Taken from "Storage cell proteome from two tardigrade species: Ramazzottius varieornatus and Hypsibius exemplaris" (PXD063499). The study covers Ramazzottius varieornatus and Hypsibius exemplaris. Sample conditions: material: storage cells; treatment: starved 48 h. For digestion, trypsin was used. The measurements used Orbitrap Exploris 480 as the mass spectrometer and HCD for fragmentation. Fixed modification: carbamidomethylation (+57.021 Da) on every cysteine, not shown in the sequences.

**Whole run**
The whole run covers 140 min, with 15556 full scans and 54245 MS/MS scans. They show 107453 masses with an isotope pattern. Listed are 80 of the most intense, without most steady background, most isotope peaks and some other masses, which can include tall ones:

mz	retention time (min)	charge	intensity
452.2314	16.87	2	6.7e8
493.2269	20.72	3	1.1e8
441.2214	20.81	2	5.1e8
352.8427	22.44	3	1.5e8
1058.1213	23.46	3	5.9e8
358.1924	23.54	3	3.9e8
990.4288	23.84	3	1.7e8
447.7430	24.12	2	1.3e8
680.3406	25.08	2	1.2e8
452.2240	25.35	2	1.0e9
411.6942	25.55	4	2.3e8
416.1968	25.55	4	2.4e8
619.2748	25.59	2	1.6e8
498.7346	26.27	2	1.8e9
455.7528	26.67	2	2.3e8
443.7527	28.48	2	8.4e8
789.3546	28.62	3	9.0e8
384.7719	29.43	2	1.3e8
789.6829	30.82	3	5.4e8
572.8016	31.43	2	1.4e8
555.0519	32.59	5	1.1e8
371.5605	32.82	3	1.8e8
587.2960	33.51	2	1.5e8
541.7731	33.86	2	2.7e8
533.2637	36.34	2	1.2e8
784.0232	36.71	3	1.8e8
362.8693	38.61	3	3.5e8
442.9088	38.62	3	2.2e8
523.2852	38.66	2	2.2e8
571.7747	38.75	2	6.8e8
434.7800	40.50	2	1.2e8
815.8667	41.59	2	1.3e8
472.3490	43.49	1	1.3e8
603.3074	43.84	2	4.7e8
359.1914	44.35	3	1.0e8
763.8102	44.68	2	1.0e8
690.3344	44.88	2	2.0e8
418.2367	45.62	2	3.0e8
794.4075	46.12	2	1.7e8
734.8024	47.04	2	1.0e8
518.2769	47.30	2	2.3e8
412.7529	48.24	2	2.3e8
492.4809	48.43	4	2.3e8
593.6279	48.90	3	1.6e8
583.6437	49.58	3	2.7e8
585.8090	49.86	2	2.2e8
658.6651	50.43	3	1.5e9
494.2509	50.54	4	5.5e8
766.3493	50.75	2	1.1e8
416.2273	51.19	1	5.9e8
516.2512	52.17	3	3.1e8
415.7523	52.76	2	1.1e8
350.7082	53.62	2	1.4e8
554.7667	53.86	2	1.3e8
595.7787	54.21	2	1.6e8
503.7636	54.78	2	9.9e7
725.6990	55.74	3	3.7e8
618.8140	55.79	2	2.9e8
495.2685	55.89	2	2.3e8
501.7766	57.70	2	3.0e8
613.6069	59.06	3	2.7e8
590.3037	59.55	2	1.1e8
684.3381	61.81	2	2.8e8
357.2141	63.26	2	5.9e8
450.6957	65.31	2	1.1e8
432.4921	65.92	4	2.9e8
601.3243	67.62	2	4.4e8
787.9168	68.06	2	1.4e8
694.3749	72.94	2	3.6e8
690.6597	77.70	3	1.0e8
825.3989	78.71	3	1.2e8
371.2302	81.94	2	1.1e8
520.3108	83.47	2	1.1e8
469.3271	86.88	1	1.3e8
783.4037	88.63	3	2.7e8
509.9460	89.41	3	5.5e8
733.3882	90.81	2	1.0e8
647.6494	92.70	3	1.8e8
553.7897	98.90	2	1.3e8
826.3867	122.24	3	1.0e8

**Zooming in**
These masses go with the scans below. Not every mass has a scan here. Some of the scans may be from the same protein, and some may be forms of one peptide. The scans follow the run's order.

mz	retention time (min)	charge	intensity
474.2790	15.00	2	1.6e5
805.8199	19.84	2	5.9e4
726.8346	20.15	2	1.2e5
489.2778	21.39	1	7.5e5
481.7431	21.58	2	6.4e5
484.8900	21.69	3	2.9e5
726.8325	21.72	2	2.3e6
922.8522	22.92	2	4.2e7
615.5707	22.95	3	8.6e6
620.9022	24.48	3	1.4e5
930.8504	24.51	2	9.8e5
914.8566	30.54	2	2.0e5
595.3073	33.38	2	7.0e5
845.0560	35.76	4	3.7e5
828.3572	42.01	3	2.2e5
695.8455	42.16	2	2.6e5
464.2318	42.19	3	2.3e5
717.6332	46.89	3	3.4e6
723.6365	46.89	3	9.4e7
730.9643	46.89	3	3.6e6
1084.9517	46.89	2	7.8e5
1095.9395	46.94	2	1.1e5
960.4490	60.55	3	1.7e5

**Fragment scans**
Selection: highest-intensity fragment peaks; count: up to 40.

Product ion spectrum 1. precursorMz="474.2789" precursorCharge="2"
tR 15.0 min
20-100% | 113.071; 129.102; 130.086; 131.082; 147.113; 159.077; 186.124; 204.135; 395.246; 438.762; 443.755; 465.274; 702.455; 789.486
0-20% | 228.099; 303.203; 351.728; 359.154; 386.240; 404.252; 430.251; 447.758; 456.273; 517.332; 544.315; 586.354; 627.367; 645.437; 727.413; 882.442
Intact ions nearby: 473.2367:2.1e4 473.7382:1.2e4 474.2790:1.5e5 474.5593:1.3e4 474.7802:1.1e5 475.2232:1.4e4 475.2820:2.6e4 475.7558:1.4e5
Peaks accounted for: 129.102 [y1-H2O], 130.086 [y1-NH3], 131.082 [a2], 147.113 [y1], 159.077 [b2], 186.124 [y2-H2O], 204.135 [y2], 228.099 [b3-H2O], 303.203 [y3], 351.728 [y7++], 386.240 [y4-H2O], 395.246 [y8++], 404.252 [y4], 430.251 [y9-NH3++], 438.762 [y9++], 465.274 [precursor-H2O++], 517.332 [y5], 544.315 [b6], 645.437 [y6], 702.455 [y7], 789.486 [y8]
Candidate: ASSGKLTVGK
Est. probability: 99%
Protein: Reelin domain-containing protein (RvY_09979, A0A1D1VB89)

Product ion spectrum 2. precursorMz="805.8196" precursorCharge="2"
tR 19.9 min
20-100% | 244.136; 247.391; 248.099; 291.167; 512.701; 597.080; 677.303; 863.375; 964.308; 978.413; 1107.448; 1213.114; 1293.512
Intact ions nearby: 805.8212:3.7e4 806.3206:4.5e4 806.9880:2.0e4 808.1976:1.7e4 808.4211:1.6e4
Peaks accounted for: 291.167 [y3], 863.375 [y9], 978.413 [y10], 1107.448 [y11], 1293.512 [y13]
Candidate: TSEGEEDGEAGEESGK
Est. probability: 90%
Protein: Reelin domain-containing protein (RvY_09979, A0A1D1VB89)

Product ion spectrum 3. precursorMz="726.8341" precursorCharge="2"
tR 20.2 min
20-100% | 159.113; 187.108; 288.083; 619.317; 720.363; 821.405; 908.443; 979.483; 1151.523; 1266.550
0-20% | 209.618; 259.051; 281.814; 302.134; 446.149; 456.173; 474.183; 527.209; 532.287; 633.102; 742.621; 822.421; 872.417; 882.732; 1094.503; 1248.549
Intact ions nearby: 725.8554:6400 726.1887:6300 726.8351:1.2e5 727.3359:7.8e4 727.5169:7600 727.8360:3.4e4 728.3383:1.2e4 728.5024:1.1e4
Peaks accounted for: 159.113 [a2], 187.108 [b2], 288.083 [DGD internal], 302.134 [b3], 456.173 [b5-H2O], 474.183 [b5], 527.209 [b6-H2O], 532.287 [y5], 619.317 [y6], 720.363 [y7], 821.405 [y8], 908.443 [y9], 979.483 [y10], 1094.503 [y11], 1151.523 [y12], 1248.549 [y13-H2O], 1266.550 [y13]
Candidate: SVDGDASTTSGQTAR
Est. probability: 99%
Protein: Reelin domain-containing protein (RvY_09979, A0A1D1VB89)

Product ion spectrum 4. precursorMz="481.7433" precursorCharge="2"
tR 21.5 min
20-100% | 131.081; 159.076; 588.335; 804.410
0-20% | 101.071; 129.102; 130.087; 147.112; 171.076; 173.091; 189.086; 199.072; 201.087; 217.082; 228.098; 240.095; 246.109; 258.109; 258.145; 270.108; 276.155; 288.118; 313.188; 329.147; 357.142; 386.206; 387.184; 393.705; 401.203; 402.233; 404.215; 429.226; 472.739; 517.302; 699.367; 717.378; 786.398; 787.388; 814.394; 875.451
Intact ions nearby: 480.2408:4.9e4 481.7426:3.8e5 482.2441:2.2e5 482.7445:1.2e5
Peaks accounted for: 101.071 [imm(Q)], 129.102 [y1-H2O], 130.087 [y1-NH3], 131.081 [a2], 147.112 [y1], 159.076 [b2], 173.091 [EA-CO internal], 189.086 [SE-CO internal], 199.072 [SE-H2O internal], 201.087 [EA internal], 217.082 [SE internal], 228.098 [b3-H2O], 246.109 [b3], 258.109 [QE internal], 258.145 [y2-H2O], 270.108 [ASE-H2O internal], 276.155 [y2], 288.118 [ASE internal], 313.188 [ALQ internal], 357.142 [b4-H2O], 386.206 [y3-H2O], 387.184 [y3-NH3], 393.705 [y7-H2O++], 401.203 [SEAL internal], 404.215 [y3], 429.226 [y8-H2O++], 472.739 [precursor-H2O++], 517.302 [y4], 588.335 [y5], 699.367 [y6-H2O], 717.378 [y6], 786.398 [y7-H2O], 787.388 [y7-NH3], 804.410 [y7], 875.451 [y8]
Candidate: SASEALQEK
Est. probability: 99%
Protein: Reelin domain-containing protein (RvY_09979, A0A1D1VB89)

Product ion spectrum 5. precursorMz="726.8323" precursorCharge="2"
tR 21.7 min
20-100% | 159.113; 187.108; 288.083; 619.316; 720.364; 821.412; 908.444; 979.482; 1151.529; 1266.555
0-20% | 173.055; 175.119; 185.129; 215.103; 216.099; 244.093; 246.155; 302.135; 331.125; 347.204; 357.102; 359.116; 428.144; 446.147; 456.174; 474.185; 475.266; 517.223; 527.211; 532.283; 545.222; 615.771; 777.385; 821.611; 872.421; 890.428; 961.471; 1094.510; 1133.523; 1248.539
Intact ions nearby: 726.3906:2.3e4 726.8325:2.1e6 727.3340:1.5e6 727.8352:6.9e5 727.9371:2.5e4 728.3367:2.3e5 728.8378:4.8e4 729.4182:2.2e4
The same precursor as scan 3, but 2 min later. Recurring here: scan 3's y6, y7, y8, y9, y10, y11, y12 and y13.
Peaks accounted for: 159.113 [a2], 173.055 [DG internal], 175.119 [y1], 187.108 [b2], 215.103 [VD internal], 244.093 [GDA internal], 246.155 [y2], 288.083 [DGD internal], 302.135 [b3], 331.125 [GDAS internal], 347.204 [y3], 456.174 [b5-H2O], 474.185 [b5], 475.266 [y4], 517.223 [a6], 527.211 [b6-H2O], 532.283 [y5], 545.222 [b6], 619.316 [y6], 720.364 [y7], 821.412 [y8], 890.428 [y9-H2O], 908.444 [y9], 961.471 [y10-H2O], 979.482 [y10], 1094.510 [y11], 1133.523 [y12-H2O], 1151.529 [y12], 1248.539 [y13-H2O], 1266.555 [y13]
Candidate: SVDGDASTTSGQTAR
Est. probability: 99%
Protein: Reelin domain-containing protein (RvY_09979, A0A1D1VB89)

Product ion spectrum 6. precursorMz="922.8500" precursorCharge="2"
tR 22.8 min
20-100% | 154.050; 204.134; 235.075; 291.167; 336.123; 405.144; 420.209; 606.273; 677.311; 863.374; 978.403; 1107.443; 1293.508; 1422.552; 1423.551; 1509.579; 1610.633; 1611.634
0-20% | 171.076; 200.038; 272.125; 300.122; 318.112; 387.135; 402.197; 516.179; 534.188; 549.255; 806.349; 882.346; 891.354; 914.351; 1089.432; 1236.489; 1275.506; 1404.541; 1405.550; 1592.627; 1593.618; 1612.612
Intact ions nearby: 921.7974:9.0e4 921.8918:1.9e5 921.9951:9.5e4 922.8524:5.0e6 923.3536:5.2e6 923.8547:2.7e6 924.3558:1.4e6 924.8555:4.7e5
Relative to scan 2, this peptide measures about 234.06 Da heavier. Recurring here: scan 2's y3, y9, y10, y11 and y13.
Peaks accounted for: 171.076 [b2-CH4SO], 204.134 [y2], 235.075 [b2], 272.125 [b3-CH4SO], 291.167 [y3], 318.112 [b3-H2O], 336.123 [b3], 402.197 [y4-H2O], 405.144 [b4-H2O], 420.209 [y4], 534.188 [b5-H2O], 549.255 [y5], 606.273 [y6], 677.311 [y7], 806.349 [y8], 863.374 [y9], 978.403 [y10], 1089.432 [y11-H2O], 1107.443 [y11], 1236.489 [y12], 1275.506 [y13-H2O], 1293.508 [y13], 1404.541 [y14-H2O], 1405.550 [y14-H2O M+1], 1422.552 [y14], 1423.551 [y14 M+1], 1509.579 [y15], 1592.627 [y16-H2O], 1593.618 [y16-NH3], 1610.633 [y16], 1611.634 [y16 M+1]
Candidate: SM[Oxidation]TSEGEEDGEAGEESGK
Est. probability: 99%
Protein: Reelin domain-containing protein (RvY_09979, A0A1D1VB89)

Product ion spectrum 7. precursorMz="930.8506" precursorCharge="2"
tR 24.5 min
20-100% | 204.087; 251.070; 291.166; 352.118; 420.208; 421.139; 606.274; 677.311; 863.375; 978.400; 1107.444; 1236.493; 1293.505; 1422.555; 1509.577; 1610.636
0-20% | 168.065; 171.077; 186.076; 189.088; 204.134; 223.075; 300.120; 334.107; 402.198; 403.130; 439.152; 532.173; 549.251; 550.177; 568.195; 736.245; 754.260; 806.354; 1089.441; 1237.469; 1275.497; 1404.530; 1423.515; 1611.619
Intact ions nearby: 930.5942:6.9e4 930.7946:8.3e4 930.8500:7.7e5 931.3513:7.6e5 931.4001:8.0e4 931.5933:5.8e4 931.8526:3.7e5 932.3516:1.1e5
Against scan 6, the neutral mass is about 16.00 Da heavier. The peaks in common include that scan's y9, y10, y11, y12, y13, y14, y15 and y16. Moved by the same mass: scan 6's b2 to 251.070, b3 to 352.118.
Peaks accounted for: 171.077 [TS-H2O internal], 189.088 [TS internal], 204.134 [y2], 223.075 [a2], 251.070 [b2], 291.166 [y3], 334.107 [b3-H2O], 352.118 [b3], 402.198 [y4-H2O], 420.208 [y4], 421.139 [b4-H2O], 439.152 [b4], 549.251 [y5], 550.177 [b5-H2O], 568.195 [b5], 606.274 [y6], 677.311 [y7], 736.245 [b7-H2O], 754.260 [b7], 806.354 [y8], 863.375 [y9], 978.400 [y10], 1089.441 [y11-H2O], 1107.444 [y11], 1236.493 [y12], 1275.497 [y13-H2O], 1293.505 [y13], 1404.530 [y14-H2O], 1422.555 [y14], 1509.577 [y15], 1610.636 [y16]
Candidate: SM[Dioxidation]TSEGEEDGEAGEESGK
Est. probability: 90%
Protein: Reelin domain-containing protein (RvY_09979, A0A1D1VB89)

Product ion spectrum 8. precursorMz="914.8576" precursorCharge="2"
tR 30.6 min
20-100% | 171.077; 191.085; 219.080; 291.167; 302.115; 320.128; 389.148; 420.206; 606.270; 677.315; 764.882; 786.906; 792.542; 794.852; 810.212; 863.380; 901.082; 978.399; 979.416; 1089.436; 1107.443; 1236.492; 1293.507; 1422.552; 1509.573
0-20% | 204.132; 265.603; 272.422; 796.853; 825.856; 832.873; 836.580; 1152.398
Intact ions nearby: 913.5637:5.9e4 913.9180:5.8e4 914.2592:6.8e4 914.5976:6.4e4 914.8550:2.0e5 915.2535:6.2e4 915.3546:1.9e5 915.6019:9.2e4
Relative to scan 6, the neutral mass is about 15.98 Da lighter. The peaks in common include that scan's y7, y9, y10, y11, y12, y13, y14 and y15.
Peaks accounted for: 191.085 [a2], 204.132 [y2], 219.080 [b2], 291.167 [y3], 302.115 [b3-H2O], 320.128 [b3], 389.148 [b4-H2O], 420.206 [y4], 606.270 [y6], 677.315 [y7], 863.380 [y9], 978.399 [y10], 1089.436 [y11-H2O], 1107.443 [y11], 1152.398 [b11], 1236.492 [y12], 1293.507 [y13], 1422.552 [y14], 1509.573 [y15]
Candidate: SMTSEGEEDGEAGEESGK
Est. probability: 99%
Protein: Reelin domain-containing protein (RvY_09979, A0A1D1VB89)

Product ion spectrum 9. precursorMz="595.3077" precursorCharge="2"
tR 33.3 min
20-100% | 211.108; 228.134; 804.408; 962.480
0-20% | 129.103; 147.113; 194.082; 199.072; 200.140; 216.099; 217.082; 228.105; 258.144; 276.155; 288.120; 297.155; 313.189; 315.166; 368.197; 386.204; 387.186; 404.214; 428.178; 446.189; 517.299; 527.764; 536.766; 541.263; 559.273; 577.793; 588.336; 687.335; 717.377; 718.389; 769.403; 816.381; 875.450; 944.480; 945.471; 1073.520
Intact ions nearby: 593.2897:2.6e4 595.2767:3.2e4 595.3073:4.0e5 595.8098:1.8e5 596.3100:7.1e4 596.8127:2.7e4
Compared with scan 4, this peptide measures about 227.13 Da heavier. Shared peaks include scan 4's y1, y2, y3, y4, y5, y6, y7 and y8. Moved by the same mass: that scan's b2 to 386.204 (b4 here).
Peaks accounted for: 129.103 [y1-H2O], 147.113 [y1], 199.072 [SE-H2O internal], 200.140 [a2], 211.108 [b2-NH3], 216.099 [QS internal], 217.082 [SE internal], 228.134 [b2], 258.144 [y2-H2O], 276.155 [y2], 288.120 [ASE internal], 297.155 [b3-H2O], 313.189 [ALQ internal], 315.166 [b3], 368.197 [b4-H2O], 386.204 [b4], 387.186 [y3-NH3], 404.214 [y3], 517.299 [y4], 536.766 [y10-H2O++], 588.336 [y5], 717.377 [y6], 804.408 [y7], 875.450 [y8], 962.480 [y9], 1073.520 [y10-NH3]
Candidate: VQSASEALQEK
Est. probability: 99%
Protein: Reelin domain-containing protein (RvY_09979, A0A1D1VB89)

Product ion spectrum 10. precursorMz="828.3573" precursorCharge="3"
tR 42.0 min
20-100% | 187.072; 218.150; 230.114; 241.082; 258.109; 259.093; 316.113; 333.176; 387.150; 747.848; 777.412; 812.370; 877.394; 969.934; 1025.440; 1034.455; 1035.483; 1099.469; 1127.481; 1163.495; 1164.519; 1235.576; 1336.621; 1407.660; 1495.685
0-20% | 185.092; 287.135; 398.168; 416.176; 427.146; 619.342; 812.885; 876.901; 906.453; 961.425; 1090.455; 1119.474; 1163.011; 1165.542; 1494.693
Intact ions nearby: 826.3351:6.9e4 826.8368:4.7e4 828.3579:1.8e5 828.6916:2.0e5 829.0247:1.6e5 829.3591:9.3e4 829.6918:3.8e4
Peaks accounted for: 187.072 [GE internal], 218.150 [y2], 230.114 [b3], 241.082 [EE-H2O internal], 258.109 [AGE internal], 259.093 [EE internal], 287.135 [b4], 316.113 [GEE internal], 333.176 [y3], 387.150 [AGEE internal], 398.168 [b5-H2O], 416.176 [b5], 619.342 [y6], 747.848 [y15++], 777.412 [y8], 812.370 [y16++], 876.901 [y17++], 906.453 [y9], 961.425 [y19-NH3++], 969.934 [y19++], 1025.440 [y20-H2O++], 1034.455 [y20++], 1035.483 [y10], 1090.455 [y21-NH3++], 1127.481 [y22++], 1163.011 [y23++], 1235.576 [y12], 1336.621 [y13], 1407.660 [y14], 1494.693 [y15], 1495.685 [y15 M+1]
Candidate: SAAGEEGEEESATAEEESATGKDAK
Est. probability: 99%
Protein: Reelin domain-containing protein (RvY_09979, A0A1D1VB89)

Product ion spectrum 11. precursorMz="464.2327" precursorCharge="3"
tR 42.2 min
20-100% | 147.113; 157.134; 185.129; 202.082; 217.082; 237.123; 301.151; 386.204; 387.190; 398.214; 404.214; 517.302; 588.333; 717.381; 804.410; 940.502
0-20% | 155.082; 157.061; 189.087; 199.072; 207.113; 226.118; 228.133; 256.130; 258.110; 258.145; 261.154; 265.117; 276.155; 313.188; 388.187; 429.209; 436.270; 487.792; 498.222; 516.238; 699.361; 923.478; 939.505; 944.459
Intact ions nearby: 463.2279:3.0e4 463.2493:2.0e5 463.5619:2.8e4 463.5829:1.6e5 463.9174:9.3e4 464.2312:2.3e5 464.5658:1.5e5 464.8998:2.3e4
Relative to scan 9, this peptide measures about 201.08 Da heavier. Shared peaks include scan 9's y1, y2, y3, y4, y5, y6 and y7. Moved by the same mass: that scan's b2 to 429.209 (b4 here), b3 to 516.238 (b5 here).
Peaks accounted for: 147.113 [y1], 157.134 [AL-CO internal], 185.129 [AL internal], 189.087 [SE-CO internal], 199.072 [SE-H2O internal], 202.082 [b2], 217.082 [SE internal], 228.133 [VQ internal], 258.110 [QE internal], 258.145 [y2-H2O], 276.155 [y2], 301.151 [b3], 313.188 [ALQ internal], 386.204 [y3-H2O], 387.190 [y3-NH3], 404.214 [y3], 429.209 [b4], 516.238 [b5], 517.302 [y4], 588.333 [y5], 699.361 [y6-H2O], 717.381 [y6], 804.410 [y7], 944.459 [y9-H2O]
Candidate: SNVQSASEALQEK
Est. probability: 99%
Protein: Reelin domain-containing protein (RvY_09979, A0A1D1VB89)

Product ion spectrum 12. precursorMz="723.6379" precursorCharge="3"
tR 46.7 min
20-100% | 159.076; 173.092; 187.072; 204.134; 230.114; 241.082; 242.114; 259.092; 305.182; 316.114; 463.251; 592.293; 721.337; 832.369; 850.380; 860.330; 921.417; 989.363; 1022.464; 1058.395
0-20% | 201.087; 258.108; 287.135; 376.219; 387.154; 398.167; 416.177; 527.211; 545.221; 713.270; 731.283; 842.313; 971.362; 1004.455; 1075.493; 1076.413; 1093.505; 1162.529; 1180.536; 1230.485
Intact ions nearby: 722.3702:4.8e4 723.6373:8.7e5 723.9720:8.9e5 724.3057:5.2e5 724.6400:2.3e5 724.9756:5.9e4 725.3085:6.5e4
Relative to scan 10, this peptide measures about 314.16 Da lighter. Shared peaks include scan 10's b3, b4 and b5. Moved by the same mass: scan 10's y6 to 305.182 (y3 here), y8 to 463.251 (y5 here), y9 to 592.293 (y6 here), y10 to 721.337 (y7 here), y12 to 921.417 (y9 here).
Peaks accounted for: 159.076 [b2], 173.092 [AT internal], 187.072 [GE internal], 201.087 [AE internal], 204.134 [y2], 230.114 [b3], 241.082 [EE-H2O internal], 258.108 [AGE internal], 259.092 [EE internal], 287.135 [b4], 305.182 [y3], 316.114 [GEE internal], 376.219 [y4], 387.154 [AGEE internal], 398.167 [b5-H2O], 416.177 [b5], 463.251 [y5], 527.211 [b6-H2O], 545.221 [b6], 592.293 [y6], 713.270 [b8-H2O], 721.337 [y7], 731.283 [b8], 832.369 [y8-H2O], 842.313 [b9-H2O], 850.380 [y8], 860.330 [b9], 921.417 [y9], 971.362 [b10-H2O], 989.363 [b10], 1004.455 [y10-H2O], 1022.464 [y10], 1058.395 [b11-H2O], 1075.493 [y11-H2O], 1093.505 [y11], 1162.529 [y12-H2O], 1180.536 [y12], 1230.485 [b13-H2O]
Candidate: SAAGEEGEEESATAEEESATGK
Est. probability: 99%
Protein: Reelin domain-containing protein (RvY_09979, A0A1D1VB89)

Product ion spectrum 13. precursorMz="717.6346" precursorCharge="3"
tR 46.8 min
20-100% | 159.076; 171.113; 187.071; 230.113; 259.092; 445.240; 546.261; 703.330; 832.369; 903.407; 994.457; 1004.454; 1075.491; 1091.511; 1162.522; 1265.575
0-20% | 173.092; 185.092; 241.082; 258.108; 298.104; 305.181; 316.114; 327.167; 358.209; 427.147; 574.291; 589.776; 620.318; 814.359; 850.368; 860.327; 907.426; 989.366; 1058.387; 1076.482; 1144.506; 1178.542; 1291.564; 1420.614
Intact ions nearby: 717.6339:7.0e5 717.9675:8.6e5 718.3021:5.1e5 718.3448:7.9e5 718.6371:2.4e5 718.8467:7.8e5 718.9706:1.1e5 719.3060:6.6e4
Peaks accounted for: -
Candidate: not identified

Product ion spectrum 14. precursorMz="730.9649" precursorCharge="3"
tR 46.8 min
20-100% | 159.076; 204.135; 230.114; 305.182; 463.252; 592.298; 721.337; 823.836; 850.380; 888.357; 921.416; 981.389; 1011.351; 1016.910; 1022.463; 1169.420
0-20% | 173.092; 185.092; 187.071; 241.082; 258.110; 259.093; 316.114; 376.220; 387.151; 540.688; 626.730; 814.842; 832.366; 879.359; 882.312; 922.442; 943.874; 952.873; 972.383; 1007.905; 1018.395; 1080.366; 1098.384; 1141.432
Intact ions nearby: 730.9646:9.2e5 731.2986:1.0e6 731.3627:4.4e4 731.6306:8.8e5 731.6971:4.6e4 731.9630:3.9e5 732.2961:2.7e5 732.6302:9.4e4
Relative to scan 12, this peptide measures about 21.98 Da heavier. Recurring here: that scan's y3, y4, y5, y6, y7, y8, y9 and y10. Shifted by that mass: scan 12's b10 to 1011.351.
Peaks accounted for: 159.076 [b2], 173.092 [AT internal], 187.071 [GE internal], 204.135 [y2], 230.114 [b3], 241.082 [EE-H2O internal], 258.110 [AGE internal], 259.093 [EE internal], 305.182 [y3], 316.114 [GEE internal], 376.220 [y4], 387.151 [AGEE internal], 463.252 [y5], 592.298 [y6], 721.337 [y7], 823.836 [y16++], 832.366 [y8-H2O], 850.380 [y8], 879.359 [y17-H2O++], 888.357 [y17++], 921.416 [y9], 943.874 [y18-H2O++], 952.873 [y18++], 972.383 [y19-H2O++], 981.389 [y19++], 1007.905 [y20-H2O++], 1011.351 [b10], 1016.910 [y20++], 1022.463 [y10], 1080.366 [b11-H2O], 1098.384 [b11], 1141.432 [a12], 1169.420 [b12]
Candidate: SAAGEEGEEESATAEEESATGK + a sodium ion in place of a proton (+21.982 Da) (site open)
Est. probability: 90%
Protein: Reelin domain-containing protein (RvY_09979, A0A1D1VB89)

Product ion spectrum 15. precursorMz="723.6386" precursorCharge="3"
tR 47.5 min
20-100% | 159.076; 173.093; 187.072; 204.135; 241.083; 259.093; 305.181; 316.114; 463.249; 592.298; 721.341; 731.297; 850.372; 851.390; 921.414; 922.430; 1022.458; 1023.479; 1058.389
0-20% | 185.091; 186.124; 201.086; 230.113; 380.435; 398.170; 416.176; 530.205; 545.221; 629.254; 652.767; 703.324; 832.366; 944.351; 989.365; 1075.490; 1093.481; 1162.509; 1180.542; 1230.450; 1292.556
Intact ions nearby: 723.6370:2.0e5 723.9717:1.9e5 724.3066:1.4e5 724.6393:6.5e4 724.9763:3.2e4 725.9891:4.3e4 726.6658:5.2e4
The same precursor as scan 12. The peaks in common include that scan's y5, y6, y7, y8, y9, y10, y11 and y12.
Peaks accounted for: 159.076 [b2], 173.093 [AT internal], 186.124 [y2-H2O], 187.072 [GE internal], 201.086 [AE internal], 204.135 [y2], 230.113 [b3], 241.083 [EE-H2O internal], 259.093 [EE internal], 305.181 [y3], 316.114 [GEE internal], 398.170 [b5-H2O], 416.176 [b5], 463.249 [y5], 545.221 [b6], 592.298 [y6], 703.324 [y7-H2O], 721.341 [y7], 731.297 [b8], 832.366 [y8-H2O], 850.372 [y8], 921.414 [y9], 989.365 [b10], 1022.458 [y10], 1058.389 [b11-H2O], 1075.490 [y11-H2O], 1093.481 [y11], 1162.509 [y12-H2O], 1180.542 [y12], 1292.556 [y13-NH3]
Candidate: SAAGEEGEEESATAEEESATGK
Est. probability: 99%
Protein: Reelin domain-containing protein (RvY_09979, A0A1D1VB89)

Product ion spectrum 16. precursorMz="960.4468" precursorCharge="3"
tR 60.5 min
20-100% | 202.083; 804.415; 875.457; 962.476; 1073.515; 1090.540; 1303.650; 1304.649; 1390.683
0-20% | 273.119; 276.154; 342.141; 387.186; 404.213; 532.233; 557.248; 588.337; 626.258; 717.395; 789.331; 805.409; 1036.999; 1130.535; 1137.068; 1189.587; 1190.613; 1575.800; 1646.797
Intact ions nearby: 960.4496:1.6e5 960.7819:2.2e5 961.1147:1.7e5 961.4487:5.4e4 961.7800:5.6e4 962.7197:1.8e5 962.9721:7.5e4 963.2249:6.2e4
Compared with scan 11, the neutral mass is about 1488.64 Da heavier. The peaks in common include scan 11's b2, y2, y3, y5 and y7.
Peaks accounted for: 202.083 [b2], 273.119 [b3], 276.154 [y2], 342.141 [b4-H2O], 387.186 [y3-NH3], 404.213 [y3], 532.233 [b6], 588.337 [y5], 789.331 [b8], 804.415 [y7], 875.457 [y8], 962.476 [y9], 1036.999 [y21-H2O++], 1073.515 [y10-NH3], 1090.540 [y10], 1189.587 [y11], 1303.650 [y12], 1304.649 [y12 M+1], 1390.683 [y13], 1646.797 [y16]
Candidate: SNASTAEQSNATAAGQSNVQSASEALQEK
Est. probability: 99%
Protein: Reelin domain-containing protein (RvY_09979, A0A1D1VB89)

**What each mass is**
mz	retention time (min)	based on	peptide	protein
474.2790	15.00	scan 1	ASSGKLTVGK	Reelin domain-containing protein (A0A1D1VB89)
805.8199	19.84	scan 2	TSEGEEDGEAGEESGK	Reelin domain-containing protein (A0A1D1VB89)
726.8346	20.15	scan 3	SVDGDASTTSGQTAR	Reelin domain-containing protein (A0A1D1VB89)
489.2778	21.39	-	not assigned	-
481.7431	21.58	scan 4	SASEALQEK	Reelin domain-containing protein (A0A1D1VB89)
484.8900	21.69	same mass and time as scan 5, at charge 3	SVDGDASTTSGQTAR	Reelin domain-containing protein (A0A1D1VB89)
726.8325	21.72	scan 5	SVDGDASTTSGQTAR	Reelin domain-containing protein (A0A1D1VB89)
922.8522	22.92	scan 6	SM[Oxidation]TSEGEEDGEAGEESGK	Reelin domain-containing protein (A0A1D1VB89)
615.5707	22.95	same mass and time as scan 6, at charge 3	SM[Oxidation]TSEGEEDGEAGEESGK	Reelin domain-containing protein (A0A1D1VB89)
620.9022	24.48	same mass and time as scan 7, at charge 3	SM[Dioxidation]TSEGEEDGEAGEESGK	Reelin domain-containing protein (A0A1D1VB89)
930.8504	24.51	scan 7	SM[Dioxidation]TSEGEEDGEAGEESGK	Reelin domain-containing protein (A0A1D1VB89)
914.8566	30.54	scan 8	SMTSEGEEDGEAGEESGK	Reelin domain-containing protein (A0A1D1VB89)
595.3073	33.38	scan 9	VQSASEALQEK	Reelin domain-containing protein (A0A1D1VB89)
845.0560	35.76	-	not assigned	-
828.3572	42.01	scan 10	SAAGEEGEEESATAEEESATGKDAK	Reelin domain-containing protein (A0A1D1VB89)
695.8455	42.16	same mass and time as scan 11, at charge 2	SNVQSASEALQEK	Reelin domain-containing protein (A0A1D1VB89)
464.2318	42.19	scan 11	SNVQSASEALQEK	Reelin domain-containing protein (A0A1D1VB89)
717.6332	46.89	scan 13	not assigned	-
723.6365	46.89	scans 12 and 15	SAAGEEGEEESATAEEESATGK	Reelin domain-containing protein (A0A1D1VB89)
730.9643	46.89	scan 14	SAAGEEGEEESATAEEESATGK and a sodium ion in place of a proton (+21.982 Da), position not fixed by the fragments	Reelin domain-containing protein (A0A1D1VB89)
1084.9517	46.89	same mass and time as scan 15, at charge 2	SAAGEEGEEESATAEEESATGK	Reelin domain-containing protein (A0A1D1VB89)
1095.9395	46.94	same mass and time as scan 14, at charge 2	SAAGEEGEEESATAEEESATGK and a sodium ion in place of a proton (+21.982 Da), position not fixed by the fragments	Reelin domain-containing protein (A0A1D1VB89)
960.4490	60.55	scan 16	SNASTAEQSNATAAGQSNVQSASEALQEK	Reelin domain-containing protein (A0A1D1VB89)

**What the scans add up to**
- Scans 1, 2, 3, 4, 5, 6, 7, 8, 9, 10, 11, 12, 14, 15 and 16: 10 peptides of Reelin domain-containing protein (RvY_09979, A0A1D1VB89). These scans cover residues 558-575, 596-620, 648-657, 665-693 and 1054-1068 of its 1109 residues.